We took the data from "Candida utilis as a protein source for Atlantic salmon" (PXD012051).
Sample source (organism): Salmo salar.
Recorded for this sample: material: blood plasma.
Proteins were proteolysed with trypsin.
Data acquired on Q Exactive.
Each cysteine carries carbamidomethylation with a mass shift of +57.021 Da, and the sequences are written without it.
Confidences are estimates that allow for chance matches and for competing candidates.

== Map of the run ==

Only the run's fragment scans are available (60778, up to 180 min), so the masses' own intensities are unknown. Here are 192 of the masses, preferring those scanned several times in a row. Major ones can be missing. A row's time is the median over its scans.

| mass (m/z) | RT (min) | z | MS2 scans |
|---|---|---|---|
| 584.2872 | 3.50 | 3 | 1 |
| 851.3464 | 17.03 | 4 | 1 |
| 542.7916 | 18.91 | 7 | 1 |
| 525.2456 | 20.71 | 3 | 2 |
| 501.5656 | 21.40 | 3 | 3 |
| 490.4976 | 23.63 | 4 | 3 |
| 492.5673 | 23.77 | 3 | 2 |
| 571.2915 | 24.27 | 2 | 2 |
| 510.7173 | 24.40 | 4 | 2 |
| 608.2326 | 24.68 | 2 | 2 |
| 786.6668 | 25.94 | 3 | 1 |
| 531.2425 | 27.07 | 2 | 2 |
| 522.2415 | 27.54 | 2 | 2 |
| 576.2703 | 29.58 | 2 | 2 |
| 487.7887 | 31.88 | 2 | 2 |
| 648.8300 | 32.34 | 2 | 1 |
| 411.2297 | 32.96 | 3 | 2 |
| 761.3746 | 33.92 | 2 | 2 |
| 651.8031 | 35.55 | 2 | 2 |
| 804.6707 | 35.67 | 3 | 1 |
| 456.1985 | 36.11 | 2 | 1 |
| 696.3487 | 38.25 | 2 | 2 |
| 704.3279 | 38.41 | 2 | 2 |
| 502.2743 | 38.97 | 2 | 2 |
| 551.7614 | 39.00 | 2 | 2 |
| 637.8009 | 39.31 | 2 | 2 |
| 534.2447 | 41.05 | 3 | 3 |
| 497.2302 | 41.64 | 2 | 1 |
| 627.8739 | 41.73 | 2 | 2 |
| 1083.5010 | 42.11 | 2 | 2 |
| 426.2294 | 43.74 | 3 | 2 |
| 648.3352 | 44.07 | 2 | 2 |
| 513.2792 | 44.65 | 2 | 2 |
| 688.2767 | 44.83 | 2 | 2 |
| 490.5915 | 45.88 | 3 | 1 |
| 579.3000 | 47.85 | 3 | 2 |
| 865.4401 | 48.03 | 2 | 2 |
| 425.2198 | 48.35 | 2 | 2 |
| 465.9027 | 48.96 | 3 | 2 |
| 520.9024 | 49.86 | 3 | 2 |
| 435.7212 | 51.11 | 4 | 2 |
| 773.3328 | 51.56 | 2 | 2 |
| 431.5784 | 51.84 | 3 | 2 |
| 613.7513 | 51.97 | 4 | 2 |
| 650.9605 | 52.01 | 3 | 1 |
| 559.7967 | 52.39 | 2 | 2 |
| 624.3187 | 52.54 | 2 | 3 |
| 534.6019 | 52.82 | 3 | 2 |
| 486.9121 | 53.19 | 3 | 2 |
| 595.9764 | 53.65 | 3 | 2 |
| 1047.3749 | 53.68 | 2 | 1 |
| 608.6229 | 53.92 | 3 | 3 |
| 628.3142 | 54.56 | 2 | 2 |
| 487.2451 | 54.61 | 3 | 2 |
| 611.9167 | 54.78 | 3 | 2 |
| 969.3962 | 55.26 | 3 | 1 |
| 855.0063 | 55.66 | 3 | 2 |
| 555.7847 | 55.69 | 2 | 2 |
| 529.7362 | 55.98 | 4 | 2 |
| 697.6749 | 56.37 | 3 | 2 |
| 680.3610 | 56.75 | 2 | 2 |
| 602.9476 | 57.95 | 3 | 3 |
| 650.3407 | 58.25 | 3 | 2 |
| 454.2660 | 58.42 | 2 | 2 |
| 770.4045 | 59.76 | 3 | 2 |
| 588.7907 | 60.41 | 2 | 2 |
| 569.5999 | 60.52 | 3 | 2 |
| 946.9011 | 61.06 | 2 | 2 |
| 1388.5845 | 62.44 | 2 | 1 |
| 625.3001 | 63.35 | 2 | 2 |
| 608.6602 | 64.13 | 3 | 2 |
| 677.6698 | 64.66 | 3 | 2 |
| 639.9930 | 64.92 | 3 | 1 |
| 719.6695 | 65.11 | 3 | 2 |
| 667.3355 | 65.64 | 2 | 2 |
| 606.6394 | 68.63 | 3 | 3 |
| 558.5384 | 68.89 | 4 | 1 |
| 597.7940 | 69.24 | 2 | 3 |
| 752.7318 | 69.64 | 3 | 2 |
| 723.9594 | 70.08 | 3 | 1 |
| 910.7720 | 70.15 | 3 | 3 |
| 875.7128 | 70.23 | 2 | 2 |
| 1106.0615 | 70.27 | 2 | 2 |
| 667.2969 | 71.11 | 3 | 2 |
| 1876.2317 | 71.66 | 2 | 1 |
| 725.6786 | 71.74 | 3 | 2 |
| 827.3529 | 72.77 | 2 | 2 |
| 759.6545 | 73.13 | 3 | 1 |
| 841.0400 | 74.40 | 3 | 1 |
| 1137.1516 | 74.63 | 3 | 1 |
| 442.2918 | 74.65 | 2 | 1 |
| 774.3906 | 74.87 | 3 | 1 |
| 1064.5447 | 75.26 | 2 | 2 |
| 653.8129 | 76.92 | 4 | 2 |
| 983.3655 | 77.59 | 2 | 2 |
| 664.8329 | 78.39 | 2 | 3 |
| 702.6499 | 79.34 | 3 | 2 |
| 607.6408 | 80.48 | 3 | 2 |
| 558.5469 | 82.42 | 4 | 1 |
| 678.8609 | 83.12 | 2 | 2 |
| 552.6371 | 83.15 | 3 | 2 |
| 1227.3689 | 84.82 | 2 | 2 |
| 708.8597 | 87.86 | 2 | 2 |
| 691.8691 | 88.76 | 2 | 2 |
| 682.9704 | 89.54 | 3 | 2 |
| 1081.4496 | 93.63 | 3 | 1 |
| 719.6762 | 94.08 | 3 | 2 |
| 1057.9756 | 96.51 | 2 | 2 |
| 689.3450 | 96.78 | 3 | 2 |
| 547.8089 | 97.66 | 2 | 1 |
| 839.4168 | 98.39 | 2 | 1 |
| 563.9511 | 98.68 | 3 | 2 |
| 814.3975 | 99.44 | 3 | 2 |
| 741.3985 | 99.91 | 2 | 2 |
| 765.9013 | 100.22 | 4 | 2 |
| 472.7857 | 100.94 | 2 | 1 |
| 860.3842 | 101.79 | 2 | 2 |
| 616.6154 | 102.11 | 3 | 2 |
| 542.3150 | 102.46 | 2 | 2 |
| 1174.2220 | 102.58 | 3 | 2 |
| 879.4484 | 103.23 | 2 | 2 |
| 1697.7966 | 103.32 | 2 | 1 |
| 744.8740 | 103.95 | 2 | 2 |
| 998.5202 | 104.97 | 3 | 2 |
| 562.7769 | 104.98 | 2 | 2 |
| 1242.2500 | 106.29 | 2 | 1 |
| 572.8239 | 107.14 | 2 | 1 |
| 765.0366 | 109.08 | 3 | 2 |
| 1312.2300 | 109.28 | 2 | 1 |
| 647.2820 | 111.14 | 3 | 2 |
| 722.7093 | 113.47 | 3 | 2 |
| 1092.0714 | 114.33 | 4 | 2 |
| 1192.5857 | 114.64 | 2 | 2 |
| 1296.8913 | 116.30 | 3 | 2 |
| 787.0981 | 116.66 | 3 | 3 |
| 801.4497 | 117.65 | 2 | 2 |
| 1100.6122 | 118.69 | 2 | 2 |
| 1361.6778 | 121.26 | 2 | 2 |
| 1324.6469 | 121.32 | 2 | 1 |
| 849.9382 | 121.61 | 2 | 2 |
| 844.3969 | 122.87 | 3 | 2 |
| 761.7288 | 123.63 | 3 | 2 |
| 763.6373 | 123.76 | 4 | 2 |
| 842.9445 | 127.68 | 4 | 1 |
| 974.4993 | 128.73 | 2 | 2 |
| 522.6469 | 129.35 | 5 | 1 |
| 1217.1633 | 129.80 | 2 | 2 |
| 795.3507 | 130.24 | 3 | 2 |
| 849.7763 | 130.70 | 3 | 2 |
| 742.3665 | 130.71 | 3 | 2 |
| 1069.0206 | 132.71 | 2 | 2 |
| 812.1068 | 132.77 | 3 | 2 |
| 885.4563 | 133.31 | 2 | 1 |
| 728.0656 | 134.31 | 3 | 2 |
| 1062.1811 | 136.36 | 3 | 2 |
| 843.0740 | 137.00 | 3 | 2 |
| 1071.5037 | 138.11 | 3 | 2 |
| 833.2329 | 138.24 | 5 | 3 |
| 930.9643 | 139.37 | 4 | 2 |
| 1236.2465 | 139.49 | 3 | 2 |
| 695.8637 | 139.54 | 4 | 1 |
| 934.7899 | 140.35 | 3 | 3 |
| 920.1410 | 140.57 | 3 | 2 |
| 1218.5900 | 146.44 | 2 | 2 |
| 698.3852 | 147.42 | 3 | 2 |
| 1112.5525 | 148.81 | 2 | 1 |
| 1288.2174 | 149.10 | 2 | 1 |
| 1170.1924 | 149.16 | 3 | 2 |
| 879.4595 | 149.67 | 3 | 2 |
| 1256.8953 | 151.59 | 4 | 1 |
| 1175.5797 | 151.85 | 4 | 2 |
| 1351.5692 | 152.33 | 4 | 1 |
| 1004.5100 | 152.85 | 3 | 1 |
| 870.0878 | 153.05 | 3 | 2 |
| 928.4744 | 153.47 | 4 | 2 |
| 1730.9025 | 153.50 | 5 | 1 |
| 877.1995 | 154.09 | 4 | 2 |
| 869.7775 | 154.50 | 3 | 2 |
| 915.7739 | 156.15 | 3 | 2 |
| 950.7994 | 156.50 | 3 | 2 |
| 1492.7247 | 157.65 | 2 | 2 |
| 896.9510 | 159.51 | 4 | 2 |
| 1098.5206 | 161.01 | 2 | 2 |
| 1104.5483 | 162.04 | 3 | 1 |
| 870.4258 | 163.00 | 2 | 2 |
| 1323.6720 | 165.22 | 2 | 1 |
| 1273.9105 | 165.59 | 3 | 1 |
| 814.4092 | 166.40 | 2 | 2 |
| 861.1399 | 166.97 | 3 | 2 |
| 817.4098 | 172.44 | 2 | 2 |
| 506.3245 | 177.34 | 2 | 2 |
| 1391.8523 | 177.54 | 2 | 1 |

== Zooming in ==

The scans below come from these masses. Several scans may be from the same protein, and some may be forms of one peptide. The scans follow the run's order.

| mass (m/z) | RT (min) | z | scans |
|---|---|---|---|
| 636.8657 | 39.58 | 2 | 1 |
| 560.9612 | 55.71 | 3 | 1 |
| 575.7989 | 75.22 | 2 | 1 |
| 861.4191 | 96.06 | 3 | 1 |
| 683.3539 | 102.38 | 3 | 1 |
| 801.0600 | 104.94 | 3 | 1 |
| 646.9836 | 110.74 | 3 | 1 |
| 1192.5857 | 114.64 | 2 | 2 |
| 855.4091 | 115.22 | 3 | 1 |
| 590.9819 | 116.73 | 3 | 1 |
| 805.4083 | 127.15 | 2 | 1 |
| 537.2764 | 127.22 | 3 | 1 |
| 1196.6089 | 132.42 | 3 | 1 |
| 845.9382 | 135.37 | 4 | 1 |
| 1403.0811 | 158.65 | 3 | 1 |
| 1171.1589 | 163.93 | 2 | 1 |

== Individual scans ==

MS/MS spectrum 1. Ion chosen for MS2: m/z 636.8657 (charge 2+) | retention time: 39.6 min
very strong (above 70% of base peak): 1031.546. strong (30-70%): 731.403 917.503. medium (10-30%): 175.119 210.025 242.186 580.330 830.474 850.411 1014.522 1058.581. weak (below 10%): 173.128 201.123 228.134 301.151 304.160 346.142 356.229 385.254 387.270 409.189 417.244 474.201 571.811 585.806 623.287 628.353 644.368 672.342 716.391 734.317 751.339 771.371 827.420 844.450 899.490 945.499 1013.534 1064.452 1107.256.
Peak labels:
- y(1), 175.119
- int(NI), 228.134
- b(2), 242.186
- int(NSV), 301.151
- y(2), 304.160
- b(3), 356.229
- y(3), 417.244
- y(10)-NH3^2+, 571.811
- y(10)^2+, 580.330
- precursor-NH3^2+, 628.353
- y(5), 644.368
- y(6), 731.403
- y(7), 830.474
- y(8)-H2O, 899.490
- y(8), 917.503
- y(9)-H2O, 1013.534
- y(9)-NH3, 1014.522
- y(9), 1031.546
Best hit: LKNSVSNIIER [firm]

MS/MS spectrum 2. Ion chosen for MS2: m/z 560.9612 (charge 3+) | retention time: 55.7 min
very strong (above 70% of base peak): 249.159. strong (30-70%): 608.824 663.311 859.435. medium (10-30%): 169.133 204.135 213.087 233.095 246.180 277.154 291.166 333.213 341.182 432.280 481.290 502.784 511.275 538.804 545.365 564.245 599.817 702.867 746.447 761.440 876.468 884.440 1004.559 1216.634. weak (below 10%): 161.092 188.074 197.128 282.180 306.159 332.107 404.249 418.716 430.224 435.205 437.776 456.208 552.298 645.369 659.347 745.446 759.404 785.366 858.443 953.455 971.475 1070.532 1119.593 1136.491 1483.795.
Peak labels:
- int(PD), 213.087
- y(2), 246.180
- a(2), 249.159
- b(2), 277.154
- int(DTD), 332.107
- y(3), 333.213
- int(PDK), 341.182
- y(8)-NH3^2+, 430.224
- y(4), 432.280
- int(PDKD), 456.208
- y(9)^2+, 502.784
- y(5), 545.365
- y(11)-H2O^2+, 599.817
- y(11)^2+, 608.824
- y(12)^2+, 659.347
- y(13)^2+, 702.867
- y(14)^2+, 759.404
- y(7), 761.440
- y(8)-NH3, 859.435
- y(8), 876.468
- y(9), 1004.559
- y(10), 1119.593
- y(11), 1216.634
Best hit: YLSTPDKDTDIVSVK [firm]

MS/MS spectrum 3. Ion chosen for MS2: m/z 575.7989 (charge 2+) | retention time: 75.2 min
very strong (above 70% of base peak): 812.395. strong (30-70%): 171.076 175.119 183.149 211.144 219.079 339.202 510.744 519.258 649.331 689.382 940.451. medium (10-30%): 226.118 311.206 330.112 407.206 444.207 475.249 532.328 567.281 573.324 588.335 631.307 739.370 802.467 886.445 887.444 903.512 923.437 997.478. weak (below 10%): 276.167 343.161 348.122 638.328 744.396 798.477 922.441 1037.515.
Peak labels:
- a(2), 183.149
- b(2), 211.144
- int(PQ), 226.118
- a(3), 311.206
- b(3), 339.202
- y(4), 407.206
- precursor-NH3^2+, 567.281
- b(5), 631.307
- y(6), 649.331
- b(6), 744.396
- y(7), 812.395
- y(8)-H2O, 922.441
- y(8)-NH3, 923.437
- y(8), 940.451
- y(9), 1037.515
Best hit: LPQYEITISS [good]
Probable co-eluting peptide: DMTITLNDVK, charge 2, m/z 575.29; its peaks: b(3) 348.122, y(4) 475.249, y(5) 588.335, y(6) 689.382, y(7) 802.467, y(8) 903.512

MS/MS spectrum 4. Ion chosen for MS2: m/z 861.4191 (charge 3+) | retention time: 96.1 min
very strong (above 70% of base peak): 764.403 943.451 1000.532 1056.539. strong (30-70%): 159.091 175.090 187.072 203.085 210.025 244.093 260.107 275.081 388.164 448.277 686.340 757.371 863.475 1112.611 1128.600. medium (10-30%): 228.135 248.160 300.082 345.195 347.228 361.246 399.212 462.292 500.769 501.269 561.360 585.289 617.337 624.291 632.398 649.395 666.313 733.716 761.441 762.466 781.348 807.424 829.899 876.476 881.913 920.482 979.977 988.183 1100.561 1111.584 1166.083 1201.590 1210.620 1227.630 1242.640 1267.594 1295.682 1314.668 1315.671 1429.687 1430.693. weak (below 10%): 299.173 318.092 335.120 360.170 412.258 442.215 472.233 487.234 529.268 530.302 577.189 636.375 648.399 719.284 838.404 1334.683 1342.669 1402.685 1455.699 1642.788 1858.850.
Peak labels:
- immonium W, 159.091
- b(2), 275.081
- a(3), 360.170
- b(3), 388.164
- b(4), 487.234
- y(8)^2+, 500.769
- y(8)^2+ iso1, 501.269
- y(4), 530.302
- y(5), 617.337
- b(5), 624.291
- y(6), 764.403
- y(7), 863.475
- y(8), 1000.532
- y(9), 1128.600
- y(10), 1314.668
- y(10) iso1, 1315.671
- y(11), 1429.687
- y(11) iso1, 1430.693
- y(13), 1642.788
Best hit: CNLVHSDINVDWQHVFSQNLR isolated at M+1 [good]; or CNLVHSDIN[Deamidated]VDWQHVFSQNLR [speculative]

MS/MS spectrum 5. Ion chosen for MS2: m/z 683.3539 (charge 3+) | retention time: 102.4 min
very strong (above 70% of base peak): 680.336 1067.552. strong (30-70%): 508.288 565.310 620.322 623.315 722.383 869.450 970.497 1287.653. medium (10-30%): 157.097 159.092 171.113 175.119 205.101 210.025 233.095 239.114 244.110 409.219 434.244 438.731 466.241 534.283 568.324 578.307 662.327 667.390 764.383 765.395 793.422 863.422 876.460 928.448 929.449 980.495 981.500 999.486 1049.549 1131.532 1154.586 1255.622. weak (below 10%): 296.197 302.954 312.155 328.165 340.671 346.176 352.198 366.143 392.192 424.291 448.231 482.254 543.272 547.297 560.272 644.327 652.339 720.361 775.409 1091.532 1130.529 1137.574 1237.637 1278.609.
Peak labels:
- y(1), 175.119
- b(2), 239.114
- int(PTF-H2O), 328.165
- b(6)^2+, 340.671
- int(PTF), 346.176
- b(3), 352.198
- y(3)-NH3, 392.192
- y(3), 409.219
- b(8)-H2O^2+, 438.731
- b(4)-H2O, 448.231
- b(4), 466.241
- y(4), 508.288
- y(9)^2+, 534.283
- b(5)-H2O, 547.297
- int(PTFVD), 560.272
- b(5), 565.310
- y(5), 623.315
- a(6), 652.339
- b(6)-H2O, 662.327
- b(6), 680.336
- y(6), 722.383
- b(7)-H2O, 775.409
- b(7), 793.422
- y(7), 869.450
- b(8)-H2O, 876.460
- y(8), 970.497
- b(9), 981.500
- y(9)-H2O, 1049.549
- y(9), 1067.552
- y(10), 1154.586
- y(11), 1255.622
Best hit: HTLNVDITSPTFVDVSFR [firm]

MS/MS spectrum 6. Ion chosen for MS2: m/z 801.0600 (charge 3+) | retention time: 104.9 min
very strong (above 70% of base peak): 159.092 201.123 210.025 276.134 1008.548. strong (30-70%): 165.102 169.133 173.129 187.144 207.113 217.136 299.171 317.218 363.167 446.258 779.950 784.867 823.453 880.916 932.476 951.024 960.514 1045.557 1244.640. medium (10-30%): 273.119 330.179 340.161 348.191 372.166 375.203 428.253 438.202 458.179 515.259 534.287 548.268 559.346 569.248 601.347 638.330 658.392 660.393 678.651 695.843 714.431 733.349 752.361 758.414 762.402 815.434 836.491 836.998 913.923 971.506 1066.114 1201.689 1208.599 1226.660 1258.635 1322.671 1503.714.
Peak labels:
- immonium W, 159.092
- a(2), 173.129
- b(2), 201.123
- int(QVA), 299.171
- y(3), 317.218
- b(3)-H2O, 330.179
- b(3), 348.191
- int(SFQ), 363.167
- int(AWN), 372.166
- int(FQV), 375.203
- y(4)-H2O, 428.253
- y(4), 446.258
- int(HYTI), 515.259
- y(5), 559.346
- y(6), 660.393
- y(7), 823.453
- y(8), 960.514
- y(10), 1208.599
- y(11)-CH4SO, 1258.635
Best hit: LSFQVAWNMNTM[Oxidation]HYTIEGLK isolated at M+2 [fair]; or LSFQVAWNM[Oxidation]NTMHYTIEGLK isolated at M+2 [speculative]

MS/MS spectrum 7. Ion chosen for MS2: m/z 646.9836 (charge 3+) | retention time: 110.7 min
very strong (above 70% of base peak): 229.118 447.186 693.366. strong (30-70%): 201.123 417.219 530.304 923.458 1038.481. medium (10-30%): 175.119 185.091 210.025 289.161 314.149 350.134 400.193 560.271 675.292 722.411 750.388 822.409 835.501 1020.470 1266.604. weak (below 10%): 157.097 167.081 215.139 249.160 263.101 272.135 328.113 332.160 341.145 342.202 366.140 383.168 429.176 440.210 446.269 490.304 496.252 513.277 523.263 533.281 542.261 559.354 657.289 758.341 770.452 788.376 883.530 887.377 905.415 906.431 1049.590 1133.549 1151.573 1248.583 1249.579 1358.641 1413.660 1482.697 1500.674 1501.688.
Peak labels:
- int(PS-CO), 157.097
- int(PS-H2O), 167.081
- y(1), 175.119
- int(PS), 185.091
- a(2), 201.123
- b(2), 229.118
- int(FD), 263.101
- y(2)-NH3, 272.135
- y(2), 289.161
- int(PSF-H2O), 314.149
- int(PSF), 332.160
- b(3), 342.202
- int(SFD), 350.134
- y(3)-NH3, 400.193
- y(3), 417.219
- int(PSFD), 447.186
- y(4)-NH3, 513.277
- y(4), 530.304
- int(PSFDI), 560.271
- int(PSFDID), 675.292
- y(5), 693.366
- b(7), 788.376
- y(6), 822.409
- y(7)-NH3, 906.431
- y(7), 923.458
- y(8)-H2O, 1020.470
- y(8), 1038.481
- y(9)-H2O, 1133.549
- y(9), 1151.573
- y(10)-H2O, 1248.583
- y(10)-H2O iso1, 1249.579
- y(10), 1266.604
- y(11), 1413.660
Best hit: VEIPSFDIDTEYLQNR [firm]

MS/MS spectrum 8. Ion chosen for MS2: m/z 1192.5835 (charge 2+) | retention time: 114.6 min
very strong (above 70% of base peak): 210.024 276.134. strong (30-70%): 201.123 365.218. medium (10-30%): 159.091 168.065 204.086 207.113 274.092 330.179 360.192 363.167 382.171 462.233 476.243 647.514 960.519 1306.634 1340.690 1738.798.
Peak labels:
- immonium W, 159.091
- b(2), 201.123
- b(3)-H2O, 330.179
- int(SFQ), 363.167
- int(SFQV), 462.233
- b(4), 476.243
- y(8), 960.519
- y(11), 1306.634
Best hit: LSFQVAWNMNTMHYTIEGLK isolated at M+1 [tentative]

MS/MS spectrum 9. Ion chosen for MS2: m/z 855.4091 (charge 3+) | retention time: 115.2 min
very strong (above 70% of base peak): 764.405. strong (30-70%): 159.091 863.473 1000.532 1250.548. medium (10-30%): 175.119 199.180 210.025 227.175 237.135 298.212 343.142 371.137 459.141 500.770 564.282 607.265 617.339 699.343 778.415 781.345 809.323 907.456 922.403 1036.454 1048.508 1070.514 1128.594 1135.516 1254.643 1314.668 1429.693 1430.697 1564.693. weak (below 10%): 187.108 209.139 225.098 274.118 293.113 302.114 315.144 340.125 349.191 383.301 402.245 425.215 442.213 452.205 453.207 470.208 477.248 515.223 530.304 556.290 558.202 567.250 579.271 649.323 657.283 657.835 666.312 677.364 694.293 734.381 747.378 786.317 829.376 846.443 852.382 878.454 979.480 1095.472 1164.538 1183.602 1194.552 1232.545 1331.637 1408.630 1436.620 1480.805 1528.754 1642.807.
Peak labels:
- immonium W, 159.091
- y(1), 175.119
- int(VH-CO), 209.139
- int(HS), 225.098
- int(VH), 237.135
- int(DW-CO), 274.118
- int(DW), 302.114
- int(WQ), 315.144
- int(HSD), 340.125
- a(3), 343.142
- b(3), 371.137
- y(3), 402.245
- a(4), 442.213
- int(WQH), 452.205
- int(HSDI), 453.207
- b(4), 470.208
- y(8)^2+, 500.770
- int(NVDW), 515.223
- y(4), 530.304
- y(9)-NH3^2+, 556.290
- a(5), 579.271
- b(5), 607.265
- y(5), 617.339
- y(10)-NH3^2+, 649.323
- y(10)^2+, 657.835
- b(6), 694.293
- y(6)-NH3, 747.378
- y(6), 764.405
- b(7), 809.323
- y(7)-NH3, 846.443
- y(7), 863.473
- y(14)^2+, 878.454
- b(8), 922.403
- y(16)^2+, 979.480
- y(8), 1000.532
- b(9), 1036.454
- y(9), 1128.594
- b(10), 1135.516
- b(11)-H2O, 1232.545
- b(11), 1250.548
- y(10), 1314.668
- a(12), 1408.630
- y(11), 1429.693
- y(11) iso1, 1430.697
- b(12), 1436.620
- y(12), 1528.754
- b(13), 1564.693
- y(13), 1642.807
Best hit: CN[Ammonia-loss]LVHSDINVDWQHVFSQNLR [fair]

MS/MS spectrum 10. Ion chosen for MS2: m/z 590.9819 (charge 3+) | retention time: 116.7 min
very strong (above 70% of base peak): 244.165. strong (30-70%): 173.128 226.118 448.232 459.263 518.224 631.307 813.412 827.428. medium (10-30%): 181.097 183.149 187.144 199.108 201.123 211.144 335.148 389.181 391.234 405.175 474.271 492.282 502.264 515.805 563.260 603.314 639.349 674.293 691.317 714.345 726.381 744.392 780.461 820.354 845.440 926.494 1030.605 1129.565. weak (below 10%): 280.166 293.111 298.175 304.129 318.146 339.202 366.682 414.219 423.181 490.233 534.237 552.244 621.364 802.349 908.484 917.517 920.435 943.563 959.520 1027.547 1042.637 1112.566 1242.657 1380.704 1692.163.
Compared with scan 3, the neutral mass is about 620.34 Da heavier. The peaks in common include scan 3's b(2), b(3), b(5) and b(6). Shifted by that mass: scan 3's y(4) to 1027.547 (y(9) here).
Peak labels:
- a(2), 183.149
- b(2), 211.144
- int(PQ), 226.118
- y(2), 244.165
- int(YE), 293.111
- b(3), 339.202
- int(PQY), 389.181
- y(3), 391.234
- y(4)-H2O, 474.271
- y(4), 492.282
- b(4), 502.264
- int(PQYE), 518.224
- a(5), 603.314
- b(5), 631.307
- y(5), 639.349
- y(6), 726.381
- b(6), 744.392
- y(7), 813.412
- b(7)-H2O, 827.428
- b(7), 845.440
- y(8)-H2O, 908.484
- y(8), 926.494
- y(9), 1027.547
- b(12), 1380.704
Best hit: LPQYEITISSFTFPK [firm]
Probable co-eluting peptide: SLPTVLQQIHLPIVEQDICR, charge 4, m/z 590.58; its peaks: b(2) 201.123, b(3) 298.175, y(2) 335.148, y(3) 448.232, y(4) 563.260, y(5) 691.317, y(9) 1129.565, y(10) 1242.657

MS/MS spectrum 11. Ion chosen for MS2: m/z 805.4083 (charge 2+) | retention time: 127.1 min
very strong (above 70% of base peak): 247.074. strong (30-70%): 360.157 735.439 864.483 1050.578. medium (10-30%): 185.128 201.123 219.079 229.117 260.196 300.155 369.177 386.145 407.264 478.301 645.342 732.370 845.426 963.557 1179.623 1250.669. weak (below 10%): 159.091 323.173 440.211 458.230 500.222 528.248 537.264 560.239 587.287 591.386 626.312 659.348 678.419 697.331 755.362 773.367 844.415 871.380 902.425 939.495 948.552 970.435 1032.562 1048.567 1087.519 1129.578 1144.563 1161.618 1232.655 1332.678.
Peak labels:
- int(IA), 185.128
- int(SL), 201.123
- a(2), 219.079
- int(DI), 229.117
- b(2), 247.074
- y(2), 260.196
- int(DIA), 300.155
- b(3), 360.157
- y(3), 407.264
- y(4), 478.301
- b(5), 560.239
- y(5), 591.386
- y(6), 678.419
- y(7), 735.439
- y(8), 864.483
- y(9), 963.557
- y(10)-H2O, 1032.562
- y(10), 1050.578
- y(11)-H2O, 1161.618
- y(11), 1179.623
- y(12)-H2O, 1232.655
- y(12), 1250.669
Best hit: MDIAESVEGSLAFLK [firm]

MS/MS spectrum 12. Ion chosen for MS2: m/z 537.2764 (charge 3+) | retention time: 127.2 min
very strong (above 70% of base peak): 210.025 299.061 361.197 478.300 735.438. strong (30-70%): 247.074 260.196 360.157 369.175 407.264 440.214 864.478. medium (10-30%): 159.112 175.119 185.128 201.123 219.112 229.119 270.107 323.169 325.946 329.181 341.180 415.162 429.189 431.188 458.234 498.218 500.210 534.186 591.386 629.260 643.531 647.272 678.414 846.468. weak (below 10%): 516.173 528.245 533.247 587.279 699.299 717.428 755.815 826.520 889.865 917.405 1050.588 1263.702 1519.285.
Same neutral mass as scan 11, at another charge and at about the same time. The peaks in common include scan 11's y(2), y(3), y(4), y(5), y(6), y(7), y(8) and y(10).
Peak labels:
- int(IA), 185.128
- int(SL), 201.123
- int(AF), 219.112
- int(DI), 229.119
- b(2), 247.074
- y(2), 260.196
- int(GSLA), 329.181
- b(3), 360.157
- y(3), 407.264
- y(4), 478.300
- y(5), 591.386
- b(6)-H2O, 629.260
- b(6), 647.272
- y(6), 678.414
- y(7)-H2O, 717.428
- y(7), 735.438
- y(8)-H2O, 846.468
- y(8), 864.478
- y(10), 1050.588
Best hit: MDIAESVEGSLAFLK [firm]

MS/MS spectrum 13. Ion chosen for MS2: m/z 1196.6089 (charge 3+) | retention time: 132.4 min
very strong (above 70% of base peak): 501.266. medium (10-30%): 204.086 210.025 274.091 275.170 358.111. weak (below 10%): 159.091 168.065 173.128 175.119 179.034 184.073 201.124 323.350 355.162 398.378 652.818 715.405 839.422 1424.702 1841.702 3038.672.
Peak labels:
- a(2), 173.128
- b(2), 201.124
- y(2), 275.170
- int(PEQ), 355.162
- y(4), 501.266
- y(6), 715.405
- b(8), 839.422
- y(25)^2+, 1424.702
Best hit: SITIGEHTINLDEIASQISNFEM[Oxidation]PTITIPEQK isolated at M+2 [tentative]

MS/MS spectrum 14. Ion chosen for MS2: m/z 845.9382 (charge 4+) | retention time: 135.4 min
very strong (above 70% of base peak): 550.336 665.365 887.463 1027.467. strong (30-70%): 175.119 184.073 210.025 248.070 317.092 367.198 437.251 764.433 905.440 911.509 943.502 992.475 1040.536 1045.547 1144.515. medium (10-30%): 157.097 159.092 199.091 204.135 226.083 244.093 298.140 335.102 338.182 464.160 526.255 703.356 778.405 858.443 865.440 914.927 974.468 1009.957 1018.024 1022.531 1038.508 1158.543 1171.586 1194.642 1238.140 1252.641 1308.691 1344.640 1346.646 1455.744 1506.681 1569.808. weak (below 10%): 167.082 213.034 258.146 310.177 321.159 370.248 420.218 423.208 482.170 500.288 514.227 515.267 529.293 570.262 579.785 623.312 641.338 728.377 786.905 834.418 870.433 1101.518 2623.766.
Peak labels:
- immonium W, 159.092
- y(2), 204.135
- b(5)^2+, 258.146
- y(3), 367.198
- b(12)-H2O^2+, 579.785
- b(7), 703.356
- y(12)^2+, 728.377
- y(7), 778.405
- b(8), 834.418
- y(14)^2+, 858.443
- y(8), 865.440
- b(9), 905.440
- y(16)^2+, 943.502
- b(10)-H2O, 974.468
- b(10), 992.475
- y(18)^2+, 1045.547
- b(12)-H2O, 1158.543
- y(11), 1308.691
- b(14), 1346.646
- y(12), 1455.744
Best hit: KDGITTSMASPSIGFLGFLFTWRSPSQVYGK isolated at M+2 [firm]

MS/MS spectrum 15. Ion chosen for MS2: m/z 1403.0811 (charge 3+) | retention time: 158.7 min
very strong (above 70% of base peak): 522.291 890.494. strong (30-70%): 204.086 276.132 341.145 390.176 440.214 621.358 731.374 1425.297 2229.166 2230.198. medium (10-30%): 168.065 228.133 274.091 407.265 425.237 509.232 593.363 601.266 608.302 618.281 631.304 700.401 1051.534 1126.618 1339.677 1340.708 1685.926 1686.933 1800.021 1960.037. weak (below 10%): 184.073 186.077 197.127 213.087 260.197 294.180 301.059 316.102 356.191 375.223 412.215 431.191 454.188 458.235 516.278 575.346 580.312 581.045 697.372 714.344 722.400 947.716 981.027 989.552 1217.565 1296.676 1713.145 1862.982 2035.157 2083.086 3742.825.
Peak labels:
- y(2), 260.197
- b(2), 276.132
- int(VPP), 294.180
- int(PDQ), 341.145
- int(QNI), 356.191
- y(3), 375.223
- b(3), 390.176
- int(PPVI), 407.265
- int(PVID), 425.237
- int(PAFD), 431.191
- int(PDQV), 440.214
- int(PAFSI), 516.278
- int(PPVID), 522.291
- y(5), 575.346
- b(5)-NH3, 601.266
- b(5), 618.281
- int(PPVIDV), 621.358
- int(PAFSID), 631.304
- b(6)-NH3, 714.344
- y(6), 722.400
- b(6), 731.374
- y(8), 890.494
- y(9), 989.552
- y(10), 1126.618
- b(12)-NH3, 1339.677
- y(26)^2+, 1425.297
- y(15), 1685.926
- y(15) iso1, 1686.933
- b(18)-NH3, 1960.037
- y(20), 2229.166
Best hit: FQNIDLPDQVSVPPVIDVPAFDLPFTTLHVPAFSIDLK isolated at M+2 [good]

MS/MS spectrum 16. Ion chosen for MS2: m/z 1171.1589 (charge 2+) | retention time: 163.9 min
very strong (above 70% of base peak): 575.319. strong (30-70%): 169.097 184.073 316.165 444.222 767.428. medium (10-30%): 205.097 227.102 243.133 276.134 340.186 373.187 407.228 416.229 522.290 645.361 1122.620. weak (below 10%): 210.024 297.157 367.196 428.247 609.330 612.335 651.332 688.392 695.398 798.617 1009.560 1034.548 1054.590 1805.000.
Peak labels:
- b(2), 243.133
- int(AFG), 276.134
- int(PAF), 316.165
- int(EIP), 340.186
- int(PAFG), 373.187
- y(4), 407.228
- int(ISLN), 428.247
- int(PAFGA), 444.222
- y(6), 575.319
- int(PTSVFI), 645.361
- y(7), 688.392
- b(6), 695.398
- b(9), 1009.560
- b(10), 1122.620
Best hit: IEIPEISLNLPTSVFIPAFGAL [good]

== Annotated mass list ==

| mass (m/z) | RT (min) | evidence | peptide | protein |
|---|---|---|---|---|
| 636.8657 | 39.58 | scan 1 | LKNSVSNIIER | apoba |
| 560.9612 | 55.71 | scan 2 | YLSTPDKDTDIVSVK | apoba |
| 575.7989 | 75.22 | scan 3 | LPQYEITISS | apoba |
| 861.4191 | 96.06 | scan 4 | CNLVHSDINVDWQHVFSQNLR isolated at M+1 | apoba |
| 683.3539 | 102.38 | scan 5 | HTLNVDITSPTFVDVSFR | apoba |
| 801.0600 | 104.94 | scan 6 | LSFQVAWNMNTM[Oxidation]HYTIEGLK isolated at M+2 (uncertain) | apoba, if the peptide is right |
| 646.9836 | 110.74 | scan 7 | VEIPSFDIDTEYLQNR | apoba |
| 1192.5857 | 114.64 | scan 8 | LSFQVAWNMNTMHYTIEGLK isolated at M+1 (uncertain) | apoba, if the peptide is right |
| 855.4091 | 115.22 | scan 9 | CN[Ammonia-loss]LVHSDINVDWQHVFSQNLR (uncertain) | apoba, if the peptide is right |
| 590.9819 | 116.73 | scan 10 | LPQYEITISSFTFPK | apoba |
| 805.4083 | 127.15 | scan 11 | MDIAESVEGSLAFLK | apoba |
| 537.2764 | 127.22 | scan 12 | MDIAESVEGSLAFLK | apoba |
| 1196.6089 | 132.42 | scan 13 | SITIGEHTINLDEIASQISNFEM[Oxidation]PTITIPEQK isolated at M+2 (uncertain) | apoba, if the peptide is right |
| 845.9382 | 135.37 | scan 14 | KDGITTSMASPSIGFLGFLFTWRSPSQVYGK isolated at M+2 | apoba |
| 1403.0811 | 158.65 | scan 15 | FQNIDLPDQVSVPPVIDVPAFDLPFTTLHVPAFSIDLK isolated at M+2 | apoba |
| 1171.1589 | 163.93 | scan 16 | IEIPEISLNLPTSVFIPAFGAL | apoba |

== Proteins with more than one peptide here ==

- Scans 1, 2, 3, 4, 5, 7, 10, 11, 12, 14, 15 and 16: 11 peptides of Apolipoprotein B-100 (apoba, A0A1S3SQ44). These scans cover residues 3599-3613, 3699-3736, 3759-3774, 3782-3796, 3829-3850, 3914-3934, 3948-3965, 3970-4000, 4005-4019 and 4080-4090 of its 4369 residues. Scans 6, 8, 9 and 13 may belong here too.